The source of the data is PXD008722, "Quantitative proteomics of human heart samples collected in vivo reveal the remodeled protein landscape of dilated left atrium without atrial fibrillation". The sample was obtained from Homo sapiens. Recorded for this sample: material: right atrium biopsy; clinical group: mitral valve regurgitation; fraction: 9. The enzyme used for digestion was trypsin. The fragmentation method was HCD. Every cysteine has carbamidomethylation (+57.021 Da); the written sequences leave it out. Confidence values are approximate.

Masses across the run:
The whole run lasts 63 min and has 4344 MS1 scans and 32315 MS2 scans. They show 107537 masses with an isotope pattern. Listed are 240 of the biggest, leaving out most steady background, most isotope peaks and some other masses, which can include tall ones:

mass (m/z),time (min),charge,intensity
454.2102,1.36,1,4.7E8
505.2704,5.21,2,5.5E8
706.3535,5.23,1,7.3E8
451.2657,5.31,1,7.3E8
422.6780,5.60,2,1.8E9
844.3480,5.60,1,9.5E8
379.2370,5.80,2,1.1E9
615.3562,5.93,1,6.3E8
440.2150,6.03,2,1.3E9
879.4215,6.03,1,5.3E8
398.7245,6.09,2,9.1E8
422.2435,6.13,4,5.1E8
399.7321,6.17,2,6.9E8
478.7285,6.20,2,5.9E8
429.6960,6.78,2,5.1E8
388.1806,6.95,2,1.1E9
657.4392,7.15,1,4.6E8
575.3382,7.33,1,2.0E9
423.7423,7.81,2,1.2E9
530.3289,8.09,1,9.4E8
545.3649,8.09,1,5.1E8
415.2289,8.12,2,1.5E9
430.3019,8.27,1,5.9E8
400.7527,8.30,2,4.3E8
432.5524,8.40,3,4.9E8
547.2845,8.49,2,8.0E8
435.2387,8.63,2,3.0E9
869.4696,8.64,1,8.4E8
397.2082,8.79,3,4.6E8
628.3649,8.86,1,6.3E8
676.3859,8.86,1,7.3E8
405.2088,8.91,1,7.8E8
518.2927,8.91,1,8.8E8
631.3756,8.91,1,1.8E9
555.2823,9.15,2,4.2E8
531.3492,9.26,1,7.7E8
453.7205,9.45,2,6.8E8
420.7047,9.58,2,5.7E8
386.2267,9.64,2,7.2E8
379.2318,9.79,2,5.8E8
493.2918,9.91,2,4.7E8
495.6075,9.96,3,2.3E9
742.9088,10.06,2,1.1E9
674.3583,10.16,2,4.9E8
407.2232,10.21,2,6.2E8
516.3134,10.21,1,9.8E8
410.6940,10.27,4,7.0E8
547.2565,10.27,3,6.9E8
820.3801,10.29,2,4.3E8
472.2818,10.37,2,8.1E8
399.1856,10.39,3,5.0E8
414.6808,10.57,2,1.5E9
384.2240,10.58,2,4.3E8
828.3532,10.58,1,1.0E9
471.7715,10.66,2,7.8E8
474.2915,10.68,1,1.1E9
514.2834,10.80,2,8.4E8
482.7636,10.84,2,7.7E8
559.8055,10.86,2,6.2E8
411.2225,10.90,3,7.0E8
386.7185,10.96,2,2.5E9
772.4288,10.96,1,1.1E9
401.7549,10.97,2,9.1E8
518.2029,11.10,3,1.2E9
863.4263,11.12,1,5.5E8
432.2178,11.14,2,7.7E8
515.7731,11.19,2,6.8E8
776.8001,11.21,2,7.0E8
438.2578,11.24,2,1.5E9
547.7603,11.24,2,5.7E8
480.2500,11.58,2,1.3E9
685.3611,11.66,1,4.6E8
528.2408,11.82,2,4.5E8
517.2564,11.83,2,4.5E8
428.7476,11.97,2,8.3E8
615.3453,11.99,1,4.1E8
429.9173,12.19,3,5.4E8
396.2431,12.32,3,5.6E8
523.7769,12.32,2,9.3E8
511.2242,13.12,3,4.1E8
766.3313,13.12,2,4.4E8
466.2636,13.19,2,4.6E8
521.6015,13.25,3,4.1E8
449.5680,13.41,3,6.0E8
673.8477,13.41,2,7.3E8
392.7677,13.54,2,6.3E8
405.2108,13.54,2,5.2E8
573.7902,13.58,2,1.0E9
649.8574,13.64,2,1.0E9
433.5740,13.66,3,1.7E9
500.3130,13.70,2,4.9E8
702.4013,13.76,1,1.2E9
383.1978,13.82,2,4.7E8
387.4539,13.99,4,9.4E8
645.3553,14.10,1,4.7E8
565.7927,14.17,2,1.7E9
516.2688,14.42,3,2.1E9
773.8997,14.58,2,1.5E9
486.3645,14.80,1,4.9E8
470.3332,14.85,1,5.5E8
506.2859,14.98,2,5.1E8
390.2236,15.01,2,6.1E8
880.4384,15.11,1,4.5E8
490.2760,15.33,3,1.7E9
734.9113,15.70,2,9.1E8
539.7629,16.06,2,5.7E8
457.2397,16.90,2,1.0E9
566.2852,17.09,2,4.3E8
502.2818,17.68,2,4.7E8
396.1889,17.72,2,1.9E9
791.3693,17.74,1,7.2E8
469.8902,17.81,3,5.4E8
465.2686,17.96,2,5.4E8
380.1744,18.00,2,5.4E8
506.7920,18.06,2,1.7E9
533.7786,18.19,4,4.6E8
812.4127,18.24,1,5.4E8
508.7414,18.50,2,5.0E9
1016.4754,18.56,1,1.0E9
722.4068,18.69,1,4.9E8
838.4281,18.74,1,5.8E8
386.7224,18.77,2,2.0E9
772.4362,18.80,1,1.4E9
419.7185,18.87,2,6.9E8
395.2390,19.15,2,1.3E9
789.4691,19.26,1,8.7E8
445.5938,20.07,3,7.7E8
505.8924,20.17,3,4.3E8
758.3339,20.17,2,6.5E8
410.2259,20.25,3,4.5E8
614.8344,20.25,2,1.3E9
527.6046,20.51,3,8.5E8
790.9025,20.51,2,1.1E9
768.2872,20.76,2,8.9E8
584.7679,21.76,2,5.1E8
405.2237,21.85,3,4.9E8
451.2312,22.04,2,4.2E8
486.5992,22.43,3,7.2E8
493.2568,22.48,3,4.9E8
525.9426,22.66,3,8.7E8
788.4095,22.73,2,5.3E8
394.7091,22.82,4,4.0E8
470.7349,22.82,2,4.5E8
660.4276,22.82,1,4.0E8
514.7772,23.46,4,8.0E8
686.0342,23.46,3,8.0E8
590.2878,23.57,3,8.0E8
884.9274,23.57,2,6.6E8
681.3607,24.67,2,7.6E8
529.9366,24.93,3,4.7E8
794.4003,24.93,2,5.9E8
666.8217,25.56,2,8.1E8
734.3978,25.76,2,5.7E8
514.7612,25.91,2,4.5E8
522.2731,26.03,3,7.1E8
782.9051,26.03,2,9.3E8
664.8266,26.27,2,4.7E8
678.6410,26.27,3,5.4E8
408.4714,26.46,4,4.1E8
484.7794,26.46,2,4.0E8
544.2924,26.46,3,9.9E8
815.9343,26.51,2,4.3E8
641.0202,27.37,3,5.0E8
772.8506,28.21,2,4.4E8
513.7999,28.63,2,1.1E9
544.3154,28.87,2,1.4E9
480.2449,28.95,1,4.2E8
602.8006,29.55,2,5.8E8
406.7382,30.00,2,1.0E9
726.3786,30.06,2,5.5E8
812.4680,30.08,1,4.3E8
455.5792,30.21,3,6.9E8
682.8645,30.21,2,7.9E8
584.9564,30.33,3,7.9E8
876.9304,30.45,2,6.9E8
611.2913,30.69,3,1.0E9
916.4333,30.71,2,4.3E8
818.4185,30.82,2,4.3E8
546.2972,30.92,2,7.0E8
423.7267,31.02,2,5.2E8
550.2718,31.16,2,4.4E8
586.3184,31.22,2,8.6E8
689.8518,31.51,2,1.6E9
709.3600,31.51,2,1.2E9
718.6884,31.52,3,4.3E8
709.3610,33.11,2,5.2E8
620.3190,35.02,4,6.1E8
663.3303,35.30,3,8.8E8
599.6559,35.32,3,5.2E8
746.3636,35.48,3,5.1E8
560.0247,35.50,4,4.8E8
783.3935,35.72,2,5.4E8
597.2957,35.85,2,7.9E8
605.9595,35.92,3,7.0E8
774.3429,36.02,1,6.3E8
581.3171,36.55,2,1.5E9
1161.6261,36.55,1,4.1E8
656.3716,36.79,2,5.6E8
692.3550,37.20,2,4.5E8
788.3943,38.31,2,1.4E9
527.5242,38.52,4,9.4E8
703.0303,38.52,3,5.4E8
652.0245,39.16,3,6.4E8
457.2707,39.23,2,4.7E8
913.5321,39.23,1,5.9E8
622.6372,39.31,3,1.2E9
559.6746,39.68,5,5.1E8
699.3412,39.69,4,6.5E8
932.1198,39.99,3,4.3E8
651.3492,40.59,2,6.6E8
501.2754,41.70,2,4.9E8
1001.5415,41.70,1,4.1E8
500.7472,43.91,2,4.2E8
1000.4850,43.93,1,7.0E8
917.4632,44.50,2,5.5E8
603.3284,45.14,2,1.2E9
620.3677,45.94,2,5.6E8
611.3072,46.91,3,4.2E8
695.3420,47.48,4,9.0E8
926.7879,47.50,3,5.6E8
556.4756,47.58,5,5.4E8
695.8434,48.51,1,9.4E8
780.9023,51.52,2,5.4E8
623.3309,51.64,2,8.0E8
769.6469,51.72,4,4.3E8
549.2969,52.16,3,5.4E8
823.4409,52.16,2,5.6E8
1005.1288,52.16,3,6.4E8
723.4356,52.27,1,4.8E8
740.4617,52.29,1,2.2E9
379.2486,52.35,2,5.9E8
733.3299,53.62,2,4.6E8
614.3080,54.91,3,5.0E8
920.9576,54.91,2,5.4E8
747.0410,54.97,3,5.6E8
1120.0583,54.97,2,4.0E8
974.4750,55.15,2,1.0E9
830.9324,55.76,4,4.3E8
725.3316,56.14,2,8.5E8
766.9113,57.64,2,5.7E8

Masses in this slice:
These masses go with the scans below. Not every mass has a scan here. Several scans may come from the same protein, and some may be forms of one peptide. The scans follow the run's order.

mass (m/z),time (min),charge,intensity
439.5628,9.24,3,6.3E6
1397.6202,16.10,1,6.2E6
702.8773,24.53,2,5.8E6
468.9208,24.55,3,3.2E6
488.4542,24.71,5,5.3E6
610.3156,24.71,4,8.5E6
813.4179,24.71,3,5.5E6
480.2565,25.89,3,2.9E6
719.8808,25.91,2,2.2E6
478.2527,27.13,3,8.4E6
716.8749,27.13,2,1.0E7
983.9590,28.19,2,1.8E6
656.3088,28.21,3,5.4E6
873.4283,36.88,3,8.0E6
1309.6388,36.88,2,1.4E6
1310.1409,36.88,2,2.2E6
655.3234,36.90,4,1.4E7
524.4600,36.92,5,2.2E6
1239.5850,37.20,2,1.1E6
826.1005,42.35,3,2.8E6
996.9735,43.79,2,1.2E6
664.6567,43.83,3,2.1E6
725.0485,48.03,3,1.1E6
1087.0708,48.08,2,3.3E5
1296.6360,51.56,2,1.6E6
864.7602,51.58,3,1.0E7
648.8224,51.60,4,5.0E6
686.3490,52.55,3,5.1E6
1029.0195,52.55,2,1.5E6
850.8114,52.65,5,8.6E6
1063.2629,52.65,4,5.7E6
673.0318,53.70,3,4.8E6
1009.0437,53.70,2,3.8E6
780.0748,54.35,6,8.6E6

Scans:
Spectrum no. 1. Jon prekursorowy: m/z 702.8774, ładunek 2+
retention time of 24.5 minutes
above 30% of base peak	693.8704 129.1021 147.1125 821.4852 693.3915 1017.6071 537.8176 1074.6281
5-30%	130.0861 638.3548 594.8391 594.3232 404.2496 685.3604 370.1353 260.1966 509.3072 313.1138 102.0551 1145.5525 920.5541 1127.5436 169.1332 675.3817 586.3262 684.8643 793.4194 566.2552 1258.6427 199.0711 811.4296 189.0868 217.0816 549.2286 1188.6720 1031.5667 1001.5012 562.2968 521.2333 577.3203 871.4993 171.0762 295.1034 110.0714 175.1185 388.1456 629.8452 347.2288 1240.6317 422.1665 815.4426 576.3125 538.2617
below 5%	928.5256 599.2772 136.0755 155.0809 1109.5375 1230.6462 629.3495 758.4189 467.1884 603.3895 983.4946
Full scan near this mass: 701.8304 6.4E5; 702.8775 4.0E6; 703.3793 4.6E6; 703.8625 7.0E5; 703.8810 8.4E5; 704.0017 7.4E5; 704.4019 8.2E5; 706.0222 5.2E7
Peptide call: ESNGPVKVW(+3.99)GSIK (prob. 90%)
Source protein: Superoxide dismutase [Cu-Zn] (SOD1, P00441)
Matched peaks: 147.11 (y1) | 260.20 (y2) | 347.23 (y3) | 404.25 (y4) | 594.32 (y5) | 693.39 (y6) | 821.49 (y7) | 920.55 (y8) | 1017.61 (y9) | 509.31 (y9^2) | 1074.63 (y10) | 537.82 (y10^2) | 1188.67 (y11) | 594.84 (y11^2) | 638.35 (y12^2) | 217.08 (b2) | 388.15 (b4) | 811.43 (b8) | 1001.50 (b9) | 1145.55 (b11) | 1258.64 (b12) | 129.10 (y1-H2O) | 130.09 (y1-NH3) | 576.31 (y5-H2O) | 675.38 (y6-H2O) | 586.33 (y11-NH3^2) | 629.35 (y12-H2O^2) | 629.85 (y12-NH3^2) | 199.07 (b2-H2O) | 313.11 (b3-H2O) | 370.14 (b4-H2O) | 467.19 (b5-H2O) | 566.26 (b6-H2O) | 793.42 (b8-H2O) | 983.49 (b9-H2O) | 1127.54 (b11-H2O) | 1240.63 (b12-H2O) | 102.06 (a1) | 189.09 (a2) | 1230.65 (a12) | 693.87 (precursor-H2O^2) | 155.08 (int GP)

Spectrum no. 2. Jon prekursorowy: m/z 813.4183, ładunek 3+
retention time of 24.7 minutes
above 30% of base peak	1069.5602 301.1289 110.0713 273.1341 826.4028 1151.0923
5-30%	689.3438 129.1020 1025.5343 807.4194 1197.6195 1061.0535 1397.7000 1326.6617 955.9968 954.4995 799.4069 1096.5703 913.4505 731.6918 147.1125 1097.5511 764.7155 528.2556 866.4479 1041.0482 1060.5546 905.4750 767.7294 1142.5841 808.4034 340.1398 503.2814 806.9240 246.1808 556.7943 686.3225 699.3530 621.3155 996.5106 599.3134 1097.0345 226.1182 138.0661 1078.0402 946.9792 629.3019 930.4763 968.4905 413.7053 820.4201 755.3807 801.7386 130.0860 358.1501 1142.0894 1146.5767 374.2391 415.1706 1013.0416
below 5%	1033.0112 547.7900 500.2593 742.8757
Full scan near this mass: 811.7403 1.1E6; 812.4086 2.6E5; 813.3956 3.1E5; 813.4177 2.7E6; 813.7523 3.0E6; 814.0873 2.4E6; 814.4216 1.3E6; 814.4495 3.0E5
Peptide call: HYGGLTGLNKAETAAKHGEEQVK (prob. 99%)
Source protein: Phosphoglycerate mutase 2 (PGAM2, P15259)
Matched peaks: 147.11 (y1) | 246.18 (y2) | 374.24 (y3) | 503.28 (y4) | 689.34 (y6) | 826.40 (y7) | 413.71 (y7^2) | 954.50 (y8) | 1025.53 (y9) | 1096.57 (y10) | 1197.62 (y11) | 599.31 (y11^2) | 1326.66 (y12) | 1397.70 (y13) | 699.35 (y13^2) | 820.42 (y15^2) | 905.48 (y17^2) | 956.00 (y18^2) | 1041.05 (y20^2) | 1069.56 (y21^2) | 1151.09 (y22^2) | 767.73 (y22^3) | 301.13 (b2) | 358.15 (b3) | 415.17 (b4) | 528.26 (b5) | 629.30 (b6) | 686.32 (b7) | 799.41 (b8) | 913.45 (b9) | 556.79 (b11^2) | 621.32 (b12^2) | 742.88 (b15^2) | 806.92 (b16^2) | 968.49 (b19^2) | 1033.01 (b20^2) | 1097.03 (b21^2) | 1146.58 (b22^2) | 129.10 (y1-H2O) | 130.09 (y1-NH3) | 1060.55 (y21-H2O^2) | 1061.05 (y21-NH3^2) | 1142.09 (y22-H2O^2) | 1142.58 (y22-NH3^2) | 340.14 (b3-H2O) | 547.79 (b11-H2O^2) | 866.45 (b17-H2O^2) | 273.13 (a2) | 500.26 (a5) | 807.42 (precursor-H2O^3) | 110.07 (imm. H)

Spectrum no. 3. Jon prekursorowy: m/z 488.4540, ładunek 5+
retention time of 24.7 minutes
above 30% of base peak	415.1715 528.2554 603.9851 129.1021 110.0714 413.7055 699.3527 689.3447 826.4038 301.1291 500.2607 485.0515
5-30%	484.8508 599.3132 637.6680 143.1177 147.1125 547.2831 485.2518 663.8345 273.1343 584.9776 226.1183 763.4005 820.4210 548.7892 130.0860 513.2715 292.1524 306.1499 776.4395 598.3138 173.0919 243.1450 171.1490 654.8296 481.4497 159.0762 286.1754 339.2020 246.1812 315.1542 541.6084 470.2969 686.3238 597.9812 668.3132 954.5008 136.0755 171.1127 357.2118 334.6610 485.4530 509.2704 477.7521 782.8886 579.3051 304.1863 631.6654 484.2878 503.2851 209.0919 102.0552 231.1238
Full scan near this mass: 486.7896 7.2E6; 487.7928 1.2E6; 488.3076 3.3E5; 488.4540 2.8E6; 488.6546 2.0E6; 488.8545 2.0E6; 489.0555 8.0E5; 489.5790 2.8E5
The same neutral mass as scan 2, in a different charge state and at about the same time. Shared peaks include that scan's y4, y6, y7, y7^2, y8, y11^2, y13^2 and y15^2.
Peptide call: HYGGLTGLNKAETAAKHGEEQVK (prob. 99%)
Source protein: Phosphoglycerate mutase 2 (PGAM2, P15259)
Matched peaks: 147.11 (y1) | 246.18 (y2) | 503.29 (y4) | 689.34 (y6) | 826.40 (y7) | 413.71 (y7^2) | 954.50 (y8) | 477.75 (y8^2) | 513.27 (y9^2) | 548.79 (y10^2) | 599.31 (y11^2) | 663.83 (y12^2) | 699.35 (y13^2) | 763.40 (y14^2) | 509.27 (y14^3) | 820.42 (y15^2) | 547.28 (y15^3) | 584.98 (y16^3) | 603.99 (y17^3) | 637.67 (y18^3) | 301.13 (b2) | 415.17 (b4) | 528.26 (b5) | 315.15 (b6^2) | 686.32 (b7) | 129.10 (y1-H2O) | 130.09 (y1-NH3) | 357.21 (y3-NH3) | 654.83 (y12-H2O^2) | 306.15 (b6-H2O^2) | 668.31 (b7-H2O) | 334.66 (b7-H2O^2) | 273.13 (a2) | 500.26 (a5) | 484.85 (precursor-H2O^5) | 485.05 (precursor-NH3^5) | 143.12 (int GL-CO) | 159.08 (int TG) | 171.11 (int GL) | 173.09 (int TA) | 243.15 (int NK) | 102.06 (imm. E) | 110.07 (imm. H) | 136.08 (imm. Y) | 485.25 (precursor-NH3^5 isotope) | 485.45 (precursor-NH3^5 2nd isotope)

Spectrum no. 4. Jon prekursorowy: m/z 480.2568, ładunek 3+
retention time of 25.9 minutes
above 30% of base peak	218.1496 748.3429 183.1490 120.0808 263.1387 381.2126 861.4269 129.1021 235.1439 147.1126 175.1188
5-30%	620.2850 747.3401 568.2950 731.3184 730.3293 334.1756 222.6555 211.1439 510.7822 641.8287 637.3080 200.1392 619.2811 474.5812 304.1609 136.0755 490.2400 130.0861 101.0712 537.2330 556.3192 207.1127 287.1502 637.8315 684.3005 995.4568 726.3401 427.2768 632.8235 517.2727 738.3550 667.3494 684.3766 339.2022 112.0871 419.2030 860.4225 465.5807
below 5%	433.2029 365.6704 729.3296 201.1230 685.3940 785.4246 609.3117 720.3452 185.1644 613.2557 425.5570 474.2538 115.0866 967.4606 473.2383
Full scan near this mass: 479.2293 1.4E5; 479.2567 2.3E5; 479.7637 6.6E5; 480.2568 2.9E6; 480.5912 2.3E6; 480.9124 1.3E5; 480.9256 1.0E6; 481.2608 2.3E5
Peptide call: FRDAFTQELRR (prob. 99%)
Source protein: Protein NCBP2AS2 (NCBP2AS2, Q69YL0)
Matched peaks: 175.12 (y1) | 222.66 (y3^2) | 510.78 (y8^2) | 568.30 (y9^2) | 419.20 (b3) | 490.24 (b4) | 637.31 (b5) | 738.36 (b6) | 995.46 (b8) | 632.82 (b10^2) | 427.28 (y3-NH3) | 556.32 (y4-NH3) | 684.38 (y5-NH3) | 785.42 (y6-NH3) | 637.83 (y10-NH3^2) | 287.15 (b2-NH3) | 620.29 (b5-NH3) | 720.35 (b6-H2O) | 609.31 (a5) | 967.46 (a8) | 474.25 (precursor-H2O^3) | 474.58 (precursor-NH3^3) | 101.07 (imm. Q) | 112.09 (imm. R-NH3) | 120.08 (imm. F)

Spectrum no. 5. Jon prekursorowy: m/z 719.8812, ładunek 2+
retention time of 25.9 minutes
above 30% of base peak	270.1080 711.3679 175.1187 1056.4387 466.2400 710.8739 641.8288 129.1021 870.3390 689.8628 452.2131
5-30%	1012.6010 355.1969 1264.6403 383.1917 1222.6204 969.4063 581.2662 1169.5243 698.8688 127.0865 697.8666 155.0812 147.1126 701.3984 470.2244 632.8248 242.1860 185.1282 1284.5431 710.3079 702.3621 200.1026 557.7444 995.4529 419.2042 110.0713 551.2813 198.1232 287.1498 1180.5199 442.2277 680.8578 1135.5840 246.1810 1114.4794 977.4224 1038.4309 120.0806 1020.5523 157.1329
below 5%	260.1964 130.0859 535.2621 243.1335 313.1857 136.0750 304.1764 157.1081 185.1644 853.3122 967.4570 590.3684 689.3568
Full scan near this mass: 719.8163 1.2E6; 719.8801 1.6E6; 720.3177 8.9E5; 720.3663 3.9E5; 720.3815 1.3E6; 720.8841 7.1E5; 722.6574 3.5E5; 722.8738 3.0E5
Same neutral mass as scan 4, at another charge and at about the same time. Recurring here: scan 4's b3, b8, b10^2 and y1.
Peptide call: FRDAFTQELRR (prob. 98%)
Source protein: Protein NCBP2AS2 (NCBP2AS2, Q69YL0)
Matched peaks: 175.12 (y1) | 701.40 (y5) | 1020.55 (y8) | 1135.58 (y9) | 304.18 (b2) | 419.20 (b3) | 995.45 (b8) | 1264.64 (b10) | 632.82 (b10^2) | 157.11 (y1-H2O) | 287.15 (b2-NH3) | 967.46 (a8) | 710.87 (precursor-H2O^2) | 711.37 (precursor-NH3^2) | 120.08 (imm. F)

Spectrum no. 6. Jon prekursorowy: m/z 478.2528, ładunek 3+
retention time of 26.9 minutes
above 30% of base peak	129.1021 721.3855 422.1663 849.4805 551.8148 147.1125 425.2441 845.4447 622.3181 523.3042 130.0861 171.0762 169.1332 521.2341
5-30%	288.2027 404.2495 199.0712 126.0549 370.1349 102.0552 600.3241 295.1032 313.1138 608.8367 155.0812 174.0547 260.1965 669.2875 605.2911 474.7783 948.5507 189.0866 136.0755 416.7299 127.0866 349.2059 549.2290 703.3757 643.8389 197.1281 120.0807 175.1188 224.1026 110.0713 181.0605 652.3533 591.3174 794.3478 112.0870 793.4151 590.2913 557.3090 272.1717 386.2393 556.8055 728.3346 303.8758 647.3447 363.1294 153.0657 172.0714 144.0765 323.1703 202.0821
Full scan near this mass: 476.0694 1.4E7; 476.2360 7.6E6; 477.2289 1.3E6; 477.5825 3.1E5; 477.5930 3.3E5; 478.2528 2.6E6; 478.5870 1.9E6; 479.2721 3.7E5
Relative to scan 1, the neutral mass is about 28.00 Da heavier. Recurring here: scan 1's y1, y2 and y4. Shifted by that mass, divided by the ion's charge: scan 1's y5 to 622.32, y6 to 721.39, y7 to 849.48, y8 to 948.55, y9^2 to 523.30.
Peptide call: ESNGPVKVW(+31.99)GSIK (prob. 90%)
Source protein: Superoxide dismutase [Cu-Zn] (SOD1, P00441)
Matched peaks: 147.11 (y1) | 260.20 (y2) | 404.25 (y4) | 622.32 (y5) | 721.39 (y6) | 849.48 (y7) | 425.24 (y7^2) | 948.55 (y8) | 474.78 (y8^2) | 523.30 (y9^2) | 551.81 (y10^2) | 608.84 (y11^2) | 652.35 (y12^2) | 129.10 (y1-H2O) | 130.09 (y1-NH3) | 386.24 (y4-H2O) | 605.29 (y5-NH3) | 703.38 (y6-H2O) | 416.73 (y7-NH3^2) | 600.32 (y11-NH3^2) | 643.84 (y12-NH3^2) | 199.07 (b2-H2O) | 313.11 (b3-H2O) | 370.13 (b4-H2O) | 793.42 (b8-H2O) | 102.06 (a1) | 189.09 (a2) | 127.09 (int GP-CO) | 144.08 (int NG-CO) | 155.08 (int GP) | 169.13 (int PV-CO) | 172.07 (int NG) | 197.13 (int PV) | 202.08 (int SN) | 363.13 (int W(+31.99)GS)

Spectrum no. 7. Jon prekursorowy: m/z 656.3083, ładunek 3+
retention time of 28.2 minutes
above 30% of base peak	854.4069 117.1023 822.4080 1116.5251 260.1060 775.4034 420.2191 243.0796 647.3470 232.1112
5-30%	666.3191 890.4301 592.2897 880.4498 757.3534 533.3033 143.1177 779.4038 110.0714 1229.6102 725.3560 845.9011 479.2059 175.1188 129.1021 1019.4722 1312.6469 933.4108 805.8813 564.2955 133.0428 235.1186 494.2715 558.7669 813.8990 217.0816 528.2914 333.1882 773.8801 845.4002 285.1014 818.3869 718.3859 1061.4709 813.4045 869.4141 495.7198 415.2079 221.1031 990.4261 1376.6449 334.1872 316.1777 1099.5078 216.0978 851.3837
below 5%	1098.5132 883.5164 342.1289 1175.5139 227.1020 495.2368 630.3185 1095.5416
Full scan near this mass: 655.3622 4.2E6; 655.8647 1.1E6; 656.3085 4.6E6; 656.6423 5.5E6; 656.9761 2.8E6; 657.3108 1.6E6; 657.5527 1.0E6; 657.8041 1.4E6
Peptide call: VCPPHM(+15.99)LPEDGANLSSAR (prob. 99%)
Source protein: Mitochondrial fission factor (MFF, Q9GZY8)
Matched peaks: 175.12 (y1) | 333.19 (y3) | 420.22 (y4) | 533.30 (y5) | 647.35 (y6) | 718.39 (y7) | 775.40 (y8) | 890.43 (y9) | 1019.47 (y10) | 1116.53 (y11) | 558.77 (y11^2) | 1229.61 (y12) | 1376.64 (y13) | 757.35 (y14^2) | 805.88 (y15^2) | 854.41 (y16^2) | 260.11 (b2) | 851.38 (b7) | 630.32 (y6-NH3) | 1098.51 (y11-H2O) | 1099.51 (y11-NH3) | 1312.65 (y13-CH4SO) | 725.36 (y14-CH4SO^2) | 773.88 (y15-CH4SO^2) | 822.41 (y16-CH4SO^2) | 845.40 (y16-H2O^2) | 845.90 (y16-NH3^2) | 232.11 (a2) | 227.10 (int PE) | 235.12 (int PH) | 285.10 (int HM(+15.99)) | 342.13 (int PED) | 479.21 (int PPHM(+15.99)) | 495.24 (int PHM(+15.99)L) | 592.29 (int PPHM(+15.99)L) | 110.07 (imm. H) | 133.04 (imm. C(cam))

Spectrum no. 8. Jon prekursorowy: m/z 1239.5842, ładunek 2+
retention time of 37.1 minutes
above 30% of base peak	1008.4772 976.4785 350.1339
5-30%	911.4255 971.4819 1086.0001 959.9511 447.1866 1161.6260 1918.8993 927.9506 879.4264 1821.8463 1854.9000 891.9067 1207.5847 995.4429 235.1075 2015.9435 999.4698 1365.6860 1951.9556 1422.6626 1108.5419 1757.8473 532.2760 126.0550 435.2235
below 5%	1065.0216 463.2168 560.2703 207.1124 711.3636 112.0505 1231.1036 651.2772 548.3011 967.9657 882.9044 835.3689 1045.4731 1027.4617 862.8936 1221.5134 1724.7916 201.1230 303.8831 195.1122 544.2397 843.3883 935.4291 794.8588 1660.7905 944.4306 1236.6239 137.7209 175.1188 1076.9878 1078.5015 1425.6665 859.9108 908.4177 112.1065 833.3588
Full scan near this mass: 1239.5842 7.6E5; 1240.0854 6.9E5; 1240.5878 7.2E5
Peptide call: SFDIPPPPM(+15.99)DEKHPYYNSISK (prob. 99%)
Source protein: Phosphoglycerate mutase 2 (PGAM2, P15259)
Matched peaks: 548.30 (y5) | 711.36 (y6) | 971.48 (y8) | 1108.54 (y9) | 1236.62 (y10) | 1365.69 (y11) | 1724.79 (y14) | 862.89 (y14^2) | 1821.85 (y15) | 911.43 (y15^2) | 1918.90 (y16) | 959.95 (y16^2) | 2015.94 (y17) | 1008.48 (y17^2) | 1065.02 (y18^2) | 235.11 (b2) | 350.13 (b3) | 463.22 (b4) | 560.27 (b5) | 1660.79 (y14-CH4SO) | 1757.85 (y15-CH4SO) | 879.43 (y15-CH4SO^2) | 1854.90 (y16-CH4SO) | 927.95 (y16-CH4SO^2) | 1951.96 (y17-CH4SO) | 976.48 (y17-CH4SO^2) | 999.47 (y17-H2O^2) | 207.11 (a2) | 435.22 (a4) | 532.28 (a5) | 1207.58 (precursor-CH4SO^2) | 195.11 (int PP) | 201.12 (int SI) | 651.28 (int PPPPM(+15.99)D)

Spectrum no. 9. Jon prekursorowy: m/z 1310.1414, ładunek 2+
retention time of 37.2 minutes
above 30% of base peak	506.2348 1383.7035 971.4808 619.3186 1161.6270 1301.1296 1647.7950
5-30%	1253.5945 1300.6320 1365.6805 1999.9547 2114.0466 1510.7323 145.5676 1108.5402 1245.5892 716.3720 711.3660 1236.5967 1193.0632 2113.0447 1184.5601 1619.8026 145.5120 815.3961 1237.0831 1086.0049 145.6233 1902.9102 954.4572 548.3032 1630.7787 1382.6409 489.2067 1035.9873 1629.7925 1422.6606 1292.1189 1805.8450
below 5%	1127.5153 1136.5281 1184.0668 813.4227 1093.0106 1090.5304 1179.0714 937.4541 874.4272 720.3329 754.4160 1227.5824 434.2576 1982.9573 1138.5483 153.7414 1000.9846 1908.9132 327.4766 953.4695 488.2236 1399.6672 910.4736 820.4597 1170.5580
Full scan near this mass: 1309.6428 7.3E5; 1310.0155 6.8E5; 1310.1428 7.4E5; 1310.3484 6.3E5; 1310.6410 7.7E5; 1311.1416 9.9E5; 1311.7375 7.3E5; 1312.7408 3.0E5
Peptide call: RSFDIPPPPMDEKHPYYNSISK at M+1 (prob. 99%)
Source protein: Phosphoglycerate mutase 2 (PGAM2, P15259)
Matched peaks: 434.26 (y4) | 548.30 (y5) | 711.37 (y6) | 874.43 (y7) | 971.48 (y8) | 1108.54 (y9) | 1365.68 (y11) | 1805.85 (y15) | 1902.91 (y16) | 1999.95 (y17) | 2113.04 (y18) | 506.23 (b4) | 619.32 (b5) | 716.37 (b6) | 813.42 (b7) | 910.47 (b8) | 1253.59 (b11) | 1382.64 (b12) | 1510.73 (b13) | 1647.80 (b14) | 954.46 (b16^2) | 1035.99 (b17^2) | 1093.01 (b18^2) | 1136.53 (b19^2) | 1193.06 (b20^2) | 953.47 (y8-H2O) | 1090.53 (y9-H2O) | 1179.07 (y20-H2O^2) | 488.22 (b4-H2O) | 489.21 (b4-NH3) | 1629.79 (b14-H2O) | 1630.78 (b14-NH3) | 815.40 (b14-H2O^2) | 1127.52 (b19-H2O^2) | 1184.07 (b20-H2O^2) | 1184.56 (b20-NH3^2) | 1227.58 (b21-H2O^2) | 1619.80 (a14) | 1300.63 (precursor-H2O^2) | 1301.13 (precursor-NH3^2) | 2114.05 (y18 isotope)

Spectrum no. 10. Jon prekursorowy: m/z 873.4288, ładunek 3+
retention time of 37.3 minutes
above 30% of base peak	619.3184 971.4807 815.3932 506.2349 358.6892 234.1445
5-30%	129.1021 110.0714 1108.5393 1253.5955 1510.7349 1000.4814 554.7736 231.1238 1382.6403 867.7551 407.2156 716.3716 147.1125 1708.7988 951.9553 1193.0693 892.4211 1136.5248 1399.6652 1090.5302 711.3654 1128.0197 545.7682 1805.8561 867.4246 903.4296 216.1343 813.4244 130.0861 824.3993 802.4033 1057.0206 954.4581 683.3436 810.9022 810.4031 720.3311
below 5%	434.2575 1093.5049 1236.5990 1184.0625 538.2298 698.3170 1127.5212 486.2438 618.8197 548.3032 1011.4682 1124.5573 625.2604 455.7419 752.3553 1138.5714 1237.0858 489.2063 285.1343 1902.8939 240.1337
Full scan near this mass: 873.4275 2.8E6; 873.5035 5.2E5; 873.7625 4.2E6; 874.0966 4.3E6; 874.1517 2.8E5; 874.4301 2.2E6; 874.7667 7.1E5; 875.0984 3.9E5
Relative to scan 8, this peptide measures about 140.11 Da heavier. Recurring here: scan 8's y5, y6, y8 and y9.
Peptide call: RSFDIPPPPMDEKHPYYNSISK (prob. 99%)
Source protein: Phosphoglycerate mutase 2 (PGAM2, P15259)
Matched peaks: 147.11 (y1) | 234.14 (y2) | 434.26 (y4) | 548.30 (y5) | 711.37 (y6) | 971.48 (y8) | 486.24 (y8^2) | 1108.54 (y9) | 554.77 (y9^2) | 618.82 (y10^2) | 683.34 (y11^2) | 1708.80 (y14) | 1805.86 (y15) | 903.43 (y15^2) | 1902.89 (y16) | 951.96 (y16^2) | 1000.48 (y17^2) | 1057.02 (y18^2) | 506.23 (b4) | 619.32 (b5) | 716.37 (b6) | 358.69 (b6^2) | 813.42 (b7) | 407.22 (b7^2) | 455.74 (b8^2) | 1138.57 (b10) | 1253.60 (b11) | 1382.64 (b12) | 1510.73 (b13) | 824.40 (b14^2) | 954.46 (b16^2) | 1136.52 (b19^2) | 1193.07 (b20^2) | 129.10 (y1-H2O) | 130.09 (y1-NH3) | 216.13 (y2-H2O) | 1090.53 (y9-H2O) | 545.77 (y9-H2O^2) | 489.21 (b4-NH3) | 815.39 (b14-H2O^2) | 1127.52 (b19-H2O^2) | 1128.02 (b19-NH3^2) | 1184.06 (b20-H2O^2) | 867.42 (precursor-H2O^3) | 867.76 (precursor-NH3^3) | 538.23 (int PYYN) | 625.26 (int PYYNS) | 698.32 (int PPMDEK) | 110.07 (imm. H)

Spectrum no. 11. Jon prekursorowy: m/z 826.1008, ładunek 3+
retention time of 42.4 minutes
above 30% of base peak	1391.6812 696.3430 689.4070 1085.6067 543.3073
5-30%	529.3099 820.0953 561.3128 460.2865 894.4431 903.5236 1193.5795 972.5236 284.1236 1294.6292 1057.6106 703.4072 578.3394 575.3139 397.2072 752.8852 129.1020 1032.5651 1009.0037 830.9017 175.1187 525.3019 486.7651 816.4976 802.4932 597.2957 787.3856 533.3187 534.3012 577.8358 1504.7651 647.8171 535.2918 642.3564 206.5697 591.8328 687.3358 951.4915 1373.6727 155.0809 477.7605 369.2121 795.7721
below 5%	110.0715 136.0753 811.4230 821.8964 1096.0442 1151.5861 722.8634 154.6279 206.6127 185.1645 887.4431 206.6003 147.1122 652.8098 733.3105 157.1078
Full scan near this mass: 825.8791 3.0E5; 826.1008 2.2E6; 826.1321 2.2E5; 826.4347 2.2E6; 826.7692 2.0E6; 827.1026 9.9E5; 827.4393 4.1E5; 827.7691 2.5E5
Peptide call: unidentified

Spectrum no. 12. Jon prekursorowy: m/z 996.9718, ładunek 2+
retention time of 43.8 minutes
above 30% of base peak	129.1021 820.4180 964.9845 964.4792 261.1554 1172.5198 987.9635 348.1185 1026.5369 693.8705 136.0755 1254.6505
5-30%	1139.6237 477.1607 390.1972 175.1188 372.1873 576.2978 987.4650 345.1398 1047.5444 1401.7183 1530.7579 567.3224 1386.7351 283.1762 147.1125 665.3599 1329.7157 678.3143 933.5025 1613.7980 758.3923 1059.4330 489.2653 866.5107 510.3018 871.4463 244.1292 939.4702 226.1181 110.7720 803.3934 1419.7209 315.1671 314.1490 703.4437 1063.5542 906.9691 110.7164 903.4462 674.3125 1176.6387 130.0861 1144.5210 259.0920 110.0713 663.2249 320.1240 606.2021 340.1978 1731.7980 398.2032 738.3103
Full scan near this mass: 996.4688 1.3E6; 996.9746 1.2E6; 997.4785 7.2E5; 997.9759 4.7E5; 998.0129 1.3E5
Peptide call: DAKM(+15.99)EFDICYTSVLKR at M+1 (prob. 90%)
Source protein: Phosphoglycerate mutase 2 (PGAM2, P15259)
Matched peaks: 175.12 (y1) | 703.44 (y6) | 866.51 (y7) | 1026.54 (y8) | 1139.62 (y9) | 1254.65 (y10) | 1401.72 (y11) | 1530.76 (y12) | 903.45 (y14^2) | 315.17 (b3) | 738.31 (b6) | 1613.80 (y13-CH4SO) | 871.45 (y14-CH4SO^2) | 398.20 (b4-CH4SO) | 674.31 (b6-CH4SO) | 964.48 (precursor-CH4SO^2) | 987.47 (precursor-H2O^2) | 987.96 (precursor-NH3^2) | 136.08 (imm. Y) | 964.98 (precursor-CH4SO^2 isotope)

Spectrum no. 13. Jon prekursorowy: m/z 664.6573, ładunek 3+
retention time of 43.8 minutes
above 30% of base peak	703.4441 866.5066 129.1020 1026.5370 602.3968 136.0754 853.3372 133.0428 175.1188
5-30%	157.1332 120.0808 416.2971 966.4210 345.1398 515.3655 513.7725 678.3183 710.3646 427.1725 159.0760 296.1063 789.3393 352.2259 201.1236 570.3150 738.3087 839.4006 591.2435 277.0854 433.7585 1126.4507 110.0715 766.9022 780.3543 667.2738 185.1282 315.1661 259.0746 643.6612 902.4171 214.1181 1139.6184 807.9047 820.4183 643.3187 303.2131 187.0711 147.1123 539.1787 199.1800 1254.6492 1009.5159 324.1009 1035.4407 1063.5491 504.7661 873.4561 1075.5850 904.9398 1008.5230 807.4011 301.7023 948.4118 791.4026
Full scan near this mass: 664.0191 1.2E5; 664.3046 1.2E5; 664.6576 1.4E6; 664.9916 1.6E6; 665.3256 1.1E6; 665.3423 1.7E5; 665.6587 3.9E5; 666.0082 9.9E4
Peptide call: DAKM(+15.99)EFDICYTSVLKR (prob. 99%)
Source protein: Phosphoglycerate mutase 2 (PGAM2, P15259)
Matched peaks: 175.12 (y1) | 303.21 (y2) | 416.30 (y3) | 515.37 (y4) | 602.40 (y5) | 301.70 (y5^2) | 703.44 (y6) | 352.23 (y6^2) | 866.51 (y7) | 433.76 (y7^2) | 1026.54 (y8) | 513.77 (y8^2) | 1139.62 (y9) | 570.32 (y9^2) | 1254.65 (y10) | 839.40 (y13^2) | 187.07 (b2) | 315.17 (b3) | 591.24 (b5) | 738.31 (b6) | 853.34 (b7) | 427.17 (b7^2) | 966.42 (b8) | 1126.45 (b9) | 1008.52 (y8-H2O) | 1009.52 (y8-NH3) | 504.77 (y8-H2O^2) | 807.40 (y13-CH4SO^2) | 789.34 (b7-CH4SO) | 902.42 (b8-CH4SO) | 948.41 (b8-H2O) | 159.08 (a2) | 643.32 (precursor-CH4SO^3) | 259.07 (int M(+15.99)E-H2O) | 277.09 (int M(+15.99)E) | 296.11 (int CY-CO) | 324.10 (int CY) | 539.18 (int M(+15.99)EFD) | 120.08 (imm. F) | 133.04 (imm. C(cam)) | 136.08 (imm. Y) | 807.90 (y13-CH4SO^2 isotope)

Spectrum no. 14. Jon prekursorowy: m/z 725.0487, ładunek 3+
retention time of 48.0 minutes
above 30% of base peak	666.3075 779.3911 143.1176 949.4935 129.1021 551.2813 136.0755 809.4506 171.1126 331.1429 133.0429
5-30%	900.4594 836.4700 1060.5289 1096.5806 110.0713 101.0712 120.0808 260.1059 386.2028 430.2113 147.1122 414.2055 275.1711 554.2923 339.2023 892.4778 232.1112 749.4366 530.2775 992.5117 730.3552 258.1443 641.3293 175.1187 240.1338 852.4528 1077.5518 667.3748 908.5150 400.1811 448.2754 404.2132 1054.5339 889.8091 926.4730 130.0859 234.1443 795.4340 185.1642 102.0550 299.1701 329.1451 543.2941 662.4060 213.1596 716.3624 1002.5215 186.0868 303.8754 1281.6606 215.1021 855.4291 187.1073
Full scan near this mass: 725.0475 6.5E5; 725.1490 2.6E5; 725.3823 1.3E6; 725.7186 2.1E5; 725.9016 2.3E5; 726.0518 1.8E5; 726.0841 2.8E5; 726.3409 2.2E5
Peptide call: AVCVLKGDGPVQGIIN(+0.98)FEQK (prob. 99%)
Source protein: Superoxide dismutase [Cu-Zn] (SOD1, P00441)
Matched peaks: 147.11 (y1) | 275.17 (y2) | 404.21 (y3) | 551.28 (y4) | 666.31 (y5) | 779.39 (y6) | 892.48 (y7) | 949.49 (y8) | 1077.55 (y9) | 171.11 (b2) | 331.14 (b3) | 430.21 (b4) | 543.29 (b5) | 900.46 (b9) | 1096.58 (b11) | 1281.66 (b13) | 641.33 (b13^2) | 129.10 (y1-H2O) | 130.09 (y1-NH3) | 258.14 (y2-NH3) | 386.20 (y3-H2O) | 1060.53 (y9-NH3) | 530.28 (y9-H2O^2) | 143.12 (a2) | 185.16 (int VL-CO) | 186.09 (int QG) | 213.16 (int VL) | 232.11 (int VC-CO) | 260.11 (int VC) | 299.17 (int QGI) | 101.07 (imm. Q) | 102.06 (imm. E) | 120.08 (imm. F) | 133.04 (imm. C(cam))

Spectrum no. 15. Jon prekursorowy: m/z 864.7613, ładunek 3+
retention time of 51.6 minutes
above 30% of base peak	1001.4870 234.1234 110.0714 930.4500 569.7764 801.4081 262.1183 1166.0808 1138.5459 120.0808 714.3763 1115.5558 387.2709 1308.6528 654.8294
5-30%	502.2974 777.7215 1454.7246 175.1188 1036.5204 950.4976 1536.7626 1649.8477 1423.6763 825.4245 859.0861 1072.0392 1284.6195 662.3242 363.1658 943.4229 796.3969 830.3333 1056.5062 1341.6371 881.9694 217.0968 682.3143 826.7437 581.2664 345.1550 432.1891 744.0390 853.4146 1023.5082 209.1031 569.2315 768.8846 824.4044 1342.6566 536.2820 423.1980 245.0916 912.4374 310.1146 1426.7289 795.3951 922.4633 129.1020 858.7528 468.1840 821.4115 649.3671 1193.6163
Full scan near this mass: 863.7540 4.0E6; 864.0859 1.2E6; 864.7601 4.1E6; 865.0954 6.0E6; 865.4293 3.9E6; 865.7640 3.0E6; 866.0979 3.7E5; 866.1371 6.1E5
Peptide call: NFTSAGDHIIIDGLHAESPDDLVR (prob. 99%)
Source protein: Mitochondrial intermediate peptidase (MIPEP, Q99797)
Matched peaks: 175.12 (y1) | 387.27 (y3) | 502.30 (y4) | 714.38 (y6) | 801.41 (y7) | 930.45 (y8) | 1001.49 (y9) | 1138.55 (y10) | 569.78 (y10^2) | 1308.65 (y12) | 654.83 (y12^2) | 1423.68 (y13) | 1536.76 (y14) | 768.88 (y14^2) | 1649.85 (y15) | 825.42 (y15^2) | 881.97 (y16^2) | 950.50 (y17^2) | 1036.52 (y19^2) | 1072.04 (y20^2) | 1115.56 (y21^2) | 744.04 (y21^3) | 1166.08 (y22^2) | 777.72 (y22^3) | 826.74 (y23^3) | 262.12 (b2) | 363.17 (b3) | 830.33 (b8) | 943.42 (b9) | 1056.51 (b10) | 1284.62 (b12) | 1341.64 (b13) | 1454.72 (b14) | 796.40 (b15^2) | 912.44 (y8-H2O) | 245.09 (b2-NH3) | 345.16 (b3-H2O) | 432.19 (b4-H2O) | 662.32 (b13-H2O^2) | 234.12 (a2) | 1426.73 (a14) | 858.75 (precursor-H2O^3) | 859.09 (precursor-NH3^3) | 209.10 (int HA) | 310.11 (int GDH) | 423.20 (int GDHI) | 110.07 (imm. H) | 120.08 (imm. F)

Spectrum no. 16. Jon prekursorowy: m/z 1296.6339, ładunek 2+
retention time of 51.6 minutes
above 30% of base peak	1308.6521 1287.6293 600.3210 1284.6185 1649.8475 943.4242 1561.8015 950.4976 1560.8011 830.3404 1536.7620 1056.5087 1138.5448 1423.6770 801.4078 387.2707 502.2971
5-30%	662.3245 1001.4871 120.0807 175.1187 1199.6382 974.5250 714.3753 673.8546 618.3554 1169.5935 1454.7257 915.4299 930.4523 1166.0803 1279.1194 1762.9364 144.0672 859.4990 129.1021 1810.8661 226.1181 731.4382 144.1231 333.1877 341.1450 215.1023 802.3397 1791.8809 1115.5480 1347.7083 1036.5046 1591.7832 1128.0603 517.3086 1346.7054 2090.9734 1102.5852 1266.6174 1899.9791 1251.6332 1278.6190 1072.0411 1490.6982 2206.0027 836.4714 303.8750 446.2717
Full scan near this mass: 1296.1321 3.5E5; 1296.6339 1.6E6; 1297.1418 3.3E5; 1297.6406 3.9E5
The same neutral mass as scan 15, in a different charge state and at about the same time. The peaks in common include scan 15's y12, y13, y14, y15, y17^2, y20^2, y21^2 and y22^2.
Peptide call: NFTSAGDHIIIDGLHAESPDDLVR (prob. 99%)
Source protein: Mitochondrial intermediate peptidase (MIPEP, Q99797)
Matched peaks: 175.12 (y1) | 387.27 (y3) | 502.30 (y4) | 714.38 (y6) | 801.41 (y7) | 930.45 (y8) | 1001.49 (y9) | 1138.54 (y10) | 1251.63 (y11) | 1308.65 (y12) | 1423.68 (y13) | 1536.76 (y14) | 1649.85 (y15) | 1762.94 (y16) | 1899.98 (y17) | 950.50 (y17^2) | 1072.04 (y20^2) | 1115.55 (y21^2) | 1166.08 (y22^2) | 830.34 (b8) | 943.42 (b9) | 1056.51 (b10) | 1169.59 (b11) | 1284.62 (b12) | 1454.73 (b14) | 1591.78 (b15) | 2090.97 (b20) | 2206.00 (b21) | 1266.62 (b12-H2O) | 662.32 (b13-H2O^2) | 915.43 (a9) | 1287.63 (precursor-H2O^2) | 120.08 (imm. F)

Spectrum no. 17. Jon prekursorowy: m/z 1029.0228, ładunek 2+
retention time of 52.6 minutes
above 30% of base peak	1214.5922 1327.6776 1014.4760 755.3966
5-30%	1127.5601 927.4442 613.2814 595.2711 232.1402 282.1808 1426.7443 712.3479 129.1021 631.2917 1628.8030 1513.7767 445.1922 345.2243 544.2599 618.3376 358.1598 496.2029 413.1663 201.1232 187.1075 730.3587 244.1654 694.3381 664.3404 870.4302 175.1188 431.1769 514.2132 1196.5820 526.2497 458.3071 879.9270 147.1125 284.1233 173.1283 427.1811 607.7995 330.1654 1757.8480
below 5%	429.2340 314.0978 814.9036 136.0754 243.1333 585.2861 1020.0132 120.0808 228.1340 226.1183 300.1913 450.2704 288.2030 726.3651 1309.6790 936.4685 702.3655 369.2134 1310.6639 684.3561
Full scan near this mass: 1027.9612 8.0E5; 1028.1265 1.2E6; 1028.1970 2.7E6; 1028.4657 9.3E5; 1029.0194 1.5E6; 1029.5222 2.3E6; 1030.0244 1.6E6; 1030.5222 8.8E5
Peptide call: VSIEDSVISLSGDHCIIGR (prob. 99%)
Source protein: Superoxide dismutase [Cu-Zn] (SOD1, P00441)
Matched peaks: 175.12 (y1) | 232.14 (y2) | 345.22 (y3) | 458.31 (y4) | 618.34 (y5) | 755.40 (y6) | 870.43 (y7) | 927.44 (y8) | 1014.48 (y9) | 1127.56 (y10) | 1214.59 (y11) | 607.80 (y11^2) | 1327.68 (y12) | 664.34 (y12^2) | 1426.74 (y13) | 1513.78 (y14) | 1628.80 (y15) | 814.90 (y15^2) | 1757.85 (y16) | 187.11 (b2) | 300.19 (b3) | 429.23 (b4) | 544.26 (b5) | 631.29 (b6) | 730.36 (b7) | 1196.58 (y11-H2O) | 282.18 (b3-H2O) | 526.25 (b5-H2O) | 613.28 (b6-H2O) | 712.35 (b7-H2O) | 702.37 (a7) | 1020.01 (precursor-H2O^2) | 173.13 (int SI-CO) | 201.12 (int SI) | 243.13 (int IE) | 330.17 (int SIE) | 358.16 (int IED) | 431.18 (int EDSV) | 445.19 (int SIED)

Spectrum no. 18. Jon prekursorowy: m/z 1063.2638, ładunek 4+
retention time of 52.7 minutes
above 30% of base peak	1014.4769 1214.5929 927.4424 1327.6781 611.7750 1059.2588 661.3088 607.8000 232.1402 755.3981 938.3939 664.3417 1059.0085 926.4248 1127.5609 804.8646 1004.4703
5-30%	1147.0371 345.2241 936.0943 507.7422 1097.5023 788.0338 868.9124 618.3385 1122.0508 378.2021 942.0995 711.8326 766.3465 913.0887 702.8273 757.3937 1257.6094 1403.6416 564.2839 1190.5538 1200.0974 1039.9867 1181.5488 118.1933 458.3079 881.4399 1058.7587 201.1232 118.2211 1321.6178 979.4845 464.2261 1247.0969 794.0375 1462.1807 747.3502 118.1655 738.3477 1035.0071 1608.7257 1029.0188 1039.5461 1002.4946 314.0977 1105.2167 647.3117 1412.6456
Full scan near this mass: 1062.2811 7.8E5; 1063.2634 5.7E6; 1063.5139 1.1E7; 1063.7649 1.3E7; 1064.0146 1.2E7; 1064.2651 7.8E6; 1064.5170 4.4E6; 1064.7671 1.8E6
Compared with scan 17, the neutral mass is about 2193.00 Da heavier. Shared peaks include that scan's y6, y8, y9, y10, y11, y11^2, y12 and y12^2.
Peptide call: DEERHVGDLGNVTADKDGVADVSIEDSVISLSGDHCIIGR (prob. 99%)
Source protein: Superoxide dismutase [Cu-Zn] (SOD1, P00441)
Matched peaks: 232.14 (y2) | 345.22 (y3) | 458.31 (y4) | 618.34 (y5) | 755.40 (y6) | 378.20 (y6^2) | 927.44 (y8) | 464.23 (y8^2) | 1014.48 (y9) | 507.74 (y9^2) | 1127.56 (y10) | 564.28 (y10^2) | 1214.59 (y11) | 607.80 (y11^2) | 1327.68 (y12) | 664.34 (y12^2) | 757.39 (y14^2) | 979.48 (y18^2) | 1029.02 (y19^2) | 1122.05 (y21^2) | 1200.10 (y23^2) | 1257.61 (y24^2) | 881.44 (y25^3) | 766.35 (b6) | 938.39 (b8) | 611.78 (b11^2) | 1321.62 (b12) | 661.31 (b12^2) | 711.83 (b13^2) | 747.35 (b14^2) | 1608.73 (b15) | 804.86 (b15^2) | 868.91 (b16^2) | 926.42 (b17^2) | 1004.47 (b19^2) | 1039.99 (b20^2) | 1097.50 (b21^2) | 1147.04 (b22^2) | 1190.55 (b23^2) | 794.04 (b23^3) | 1247.10 (b24^2) | 913.09 (b26^3) | 1412.65 (b27^2) | 942.10 (b27^3) | 1462.18 (b28^2) | 702.83 (b13-H2O^2) | 738.35 (b14-H2O^2) | 1181.55 (b23-H2O^2) | 1403.64 (b27-H2O^2) | 1058.76 (precursor-H2O^4) | 1059.01 (precursor-NH3^4) | 201.12 (int VT) | 1059.26 (precursor-NH3^4 isotope)

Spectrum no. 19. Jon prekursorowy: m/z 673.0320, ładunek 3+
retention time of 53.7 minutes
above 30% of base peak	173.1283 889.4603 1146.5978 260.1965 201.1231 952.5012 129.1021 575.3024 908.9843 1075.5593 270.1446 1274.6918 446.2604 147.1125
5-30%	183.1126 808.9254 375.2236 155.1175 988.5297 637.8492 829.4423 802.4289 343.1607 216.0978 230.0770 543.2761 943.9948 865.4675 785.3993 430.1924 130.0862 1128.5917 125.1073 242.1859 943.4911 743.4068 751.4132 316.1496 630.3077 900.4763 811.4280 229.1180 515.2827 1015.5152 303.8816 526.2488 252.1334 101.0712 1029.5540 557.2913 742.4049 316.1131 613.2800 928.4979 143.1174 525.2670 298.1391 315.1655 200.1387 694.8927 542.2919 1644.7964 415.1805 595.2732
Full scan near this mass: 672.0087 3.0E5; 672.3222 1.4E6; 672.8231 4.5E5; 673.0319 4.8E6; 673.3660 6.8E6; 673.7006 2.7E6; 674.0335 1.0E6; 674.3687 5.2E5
Peptide call: LSSLDNLKASVSQVEADLK (prob. 99%)
Source protein: Cytoskeleton-associated protein 4 (CKAP4, Q07065)
Matched peaks: 147.11 (y1) | 260.20 (y2) | 375.22 (y3) | 446.26 (y4) | 575.30 (y5) | 802.43 (y7) | 889.46 (y8) | 988.53 (y9) | 1075.56 (y10) | 1146.60 (y11) | 1274.69 (y12) | 637.85 (y12^2) | 751.41 (y14^2) | 808.93 (y15^2) | 865.47 (y16^2) | 908.98 (y17^2) | 952.50 (y18^2) | 201.12 (b2) | 630.31 (b6) | 1029.55 (b10) | 515.28 (b10^2) | 129.10 (y1-H2O) | 130.09 (y1-NH3) | 242.19 (y2-H2O) | 557.29 (y5-H2O) | 785.40 (y7-NH3) | 1128.59 (y11-H2O) | 742.40 (y14-H2O^2) | 900.48 (y17-NH3^2) | 943.49 (y18-H2O^2) | 943.99 (y18-NH3^2) | 183.11 (b2-H2O) | 270.14 (b3-H2O) | 613.28 (b6-NH3) | 173.13 (a2) | 200.14 (int KA) | 216.10 (int SQ) | 229.12 (int LD) | 230.08 (int DN) | 298.14 (int SLD-H2O) | 315.17 (int VSQ) | 316.11 (int EAD) | 316.15 (int SLD) | 343.16 (int LDN) | 415.18 (int VEAD) | 430.19 (int SLDN) | 101.07 (imm. Q)

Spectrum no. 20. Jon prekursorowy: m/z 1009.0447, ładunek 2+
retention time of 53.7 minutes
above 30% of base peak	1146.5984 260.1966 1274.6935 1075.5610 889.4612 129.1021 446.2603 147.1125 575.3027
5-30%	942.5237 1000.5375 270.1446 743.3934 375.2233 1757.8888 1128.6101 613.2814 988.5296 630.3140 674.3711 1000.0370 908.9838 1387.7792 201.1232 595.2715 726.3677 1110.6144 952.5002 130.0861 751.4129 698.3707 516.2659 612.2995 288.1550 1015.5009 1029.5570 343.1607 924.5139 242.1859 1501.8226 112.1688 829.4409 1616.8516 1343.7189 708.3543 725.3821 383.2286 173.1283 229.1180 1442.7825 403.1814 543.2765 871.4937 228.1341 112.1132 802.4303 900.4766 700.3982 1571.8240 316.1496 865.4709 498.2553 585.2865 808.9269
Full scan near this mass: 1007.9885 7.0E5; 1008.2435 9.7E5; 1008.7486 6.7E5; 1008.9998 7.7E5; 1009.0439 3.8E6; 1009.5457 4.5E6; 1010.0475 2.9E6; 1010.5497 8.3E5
Same neutral mass as scan 19, at another charge and at about the same time. The peaks in common include scan 19's y10, y11, y12, y14^2, y15^2, y16^2, y17^2 and y18^2.
Peptide call: LSSLDNLKASVSQVEADLK (prob. 99%)
Source protein: Cytoskeleton-associated protein 4 (CKAP4, Q07065)
Matched peaks: 147.11 (y1) | 260.20 (y2) | 375.22 (y3) | 446.26 (y4) | 575.30 (y5) | 674.37 (y6) | 802.43 (y7) | 889.46 (y8) | 988.53 (y9) | 1075.56 (y10) | 1146.60 (y11) | 1274.69 (y12) | 1387.78 (y13) | 1501.82 (y14) | 751.41 (y14^2) | 1616.85 (y15) | 808.93 (y15^2) | 865.47 (y16^2) | 908.98 (y17^2) | 952.50 (y18^2) | 201.12 (b2) | 288.16 (b3) | 516.27 (b5) | 630.31 (b6) | 743.39 (b7) | 871.49 (b8) | 942.52 (b9) | 1029.56 (b10) | 1343.72 (b13) | 1442.78 (b14) | 1571.82 (b15) | 1757.89 (b17) | 129.10 (y1-H2O) | 130.09 (y1-NH3) | 242.19 (y2-H2O) | 900.48 (y17-NH3^2) | 270.14 (b3-H2O) | 383.23 (b4-H2O) | 498.26 (b5-H2O) | 612.30 (b6-H2O) | 613.28 (b6-NH3) | 725.38 (b7-H2O) | 726.37 (b7-NH3) | 924.51 (b9-H2O) | 1110.61 (b11-H2O) | 173.13 (a2) | 1000.04 (precursor-H2O^2) | 1000.54 (precursor-NH3^2) | 228.13 (int NL) | 229.12 (int LD) | 316.15 (int SLD) | 343.16 (int LDN) | 403.18 (int SSLD)

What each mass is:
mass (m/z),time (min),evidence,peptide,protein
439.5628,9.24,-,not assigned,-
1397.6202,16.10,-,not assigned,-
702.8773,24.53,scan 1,ESNGPVKVW(+3.99)GSIK,SOD1
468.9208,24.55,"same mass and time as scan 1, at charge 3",ESNGPVKVW(+3.99)GSIK,SOD1
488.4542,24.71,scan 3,HYGGLTGLNKAETAAKHGEEQVK,PGAM2
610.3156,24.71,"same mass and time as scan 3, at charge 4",HYGGLTGLNKAETAAKHGEEQVK,PGAM2
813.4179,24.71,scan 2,HYGGLTGLNKAETAAKHGEEQVK,PGAM2
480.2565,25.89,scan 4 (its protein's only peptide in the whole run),FRDAFTQELRR,NCBP2AS2 (rests on one peptide)
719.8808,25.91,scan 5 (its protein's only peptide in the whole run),FRDAFTQELRR,NCBP2AS2 (rests on one peptide)
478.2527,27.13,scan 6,ESNGPVKVW(+31.99)GSIK,SOD1
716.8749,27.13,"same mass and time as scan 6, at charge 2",ESNGPVKVW(+31.99)GSIK,SOD1
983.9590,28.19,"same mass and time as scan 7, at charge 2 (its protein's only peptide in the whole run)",VCPPHM(+15.99)LPEDGANLSSAR,MFF (rests on one peptide)
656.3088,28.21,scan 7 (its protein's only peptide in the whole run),VCPPHM(+15.99)LPEDGANLSSAR,MFF (rests on one peptide)
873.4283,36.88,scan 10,RSFDIPPPPMDEKHPYYNSISK,PGAM2
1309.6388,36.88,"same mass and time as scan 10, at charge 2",RSFDIPPPPMDEKHPYYNSISK,PGAM2
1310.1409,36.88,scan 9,RSFDIPPPPMDEKHPYYNSISK at M+1,PGAM2
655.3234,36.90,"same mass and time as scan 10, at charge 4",RSFDIPPPPMDEKHPYYNSISK,PGAM2
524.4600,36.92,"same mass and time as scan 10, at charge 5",RSFDIPPPPMDEKHPYYNSISK,PGAM2
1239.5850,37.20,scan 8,SFDIPPPPM(+15.99)DEKHPYYNSISK,PGAM2
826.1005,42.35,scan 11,not assigned,-
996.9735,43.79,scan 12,DAKM(+15.99)EFDICYTSVLKR at M+1,PGAM2
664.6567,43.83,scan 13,DAKM(+15.99)EFDICYTSVLKR,PGAM2
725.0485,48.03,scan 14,AVCVLKGDGPVQGIIN(+0.98)FEQK,SOD1
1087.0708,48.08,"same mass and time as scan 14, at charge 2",AVCVLKGDGPVQGIIN(+0.98)FEQK,SOD1
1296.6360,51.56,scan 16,NFTSAGDHIIIDGLHAESPDDLVR,MIPEP
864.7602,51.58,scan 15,NFTSAGDHIIIDGLHAESPDDLVR,MIPEP
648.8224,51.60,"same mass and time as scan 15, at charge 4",NFTSAGDHIIIDGLHAESPDDLVR,MIPEP
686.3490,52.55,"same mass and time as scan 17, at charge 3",VSIEDSVISLSGDHCIIGR,SOD1
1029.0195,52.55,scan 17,VSIEDSVISLSGDHCIIGR,SOD1
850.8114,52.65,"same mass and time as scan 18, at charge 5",DEERHVGDLGNVTADKDGVADVSIEDSVISLSGDHCIIGR,SOD1
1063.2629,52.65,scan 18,DEERHVGDLGNVTADKDGVADVSIEDSVISLSGDHCIIGR,SOD1
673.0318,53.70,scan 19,LSSLDNLKASVSQVEADLK,CKAP4
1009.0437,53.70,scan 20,LSSLDNLKASVSQVEADLK,CKAP4
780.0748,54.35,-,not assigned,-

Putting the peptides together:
- Scans 1, 6, 14, 17 and 18: 4 peptides of Superoxide dismutase [Cu-Zn] (SOD1, P00441). These scans cover residues 5-37 and 77-116 of its 154 residues.
- Scans 2, 3, 8, 9, 10, 12 and 13: 4 peptides of Phosphoglycerate mutase 2 (PGAM2, P15259). These scans cover residues 47-62, 91-113 and 117-138 of its 253 residues.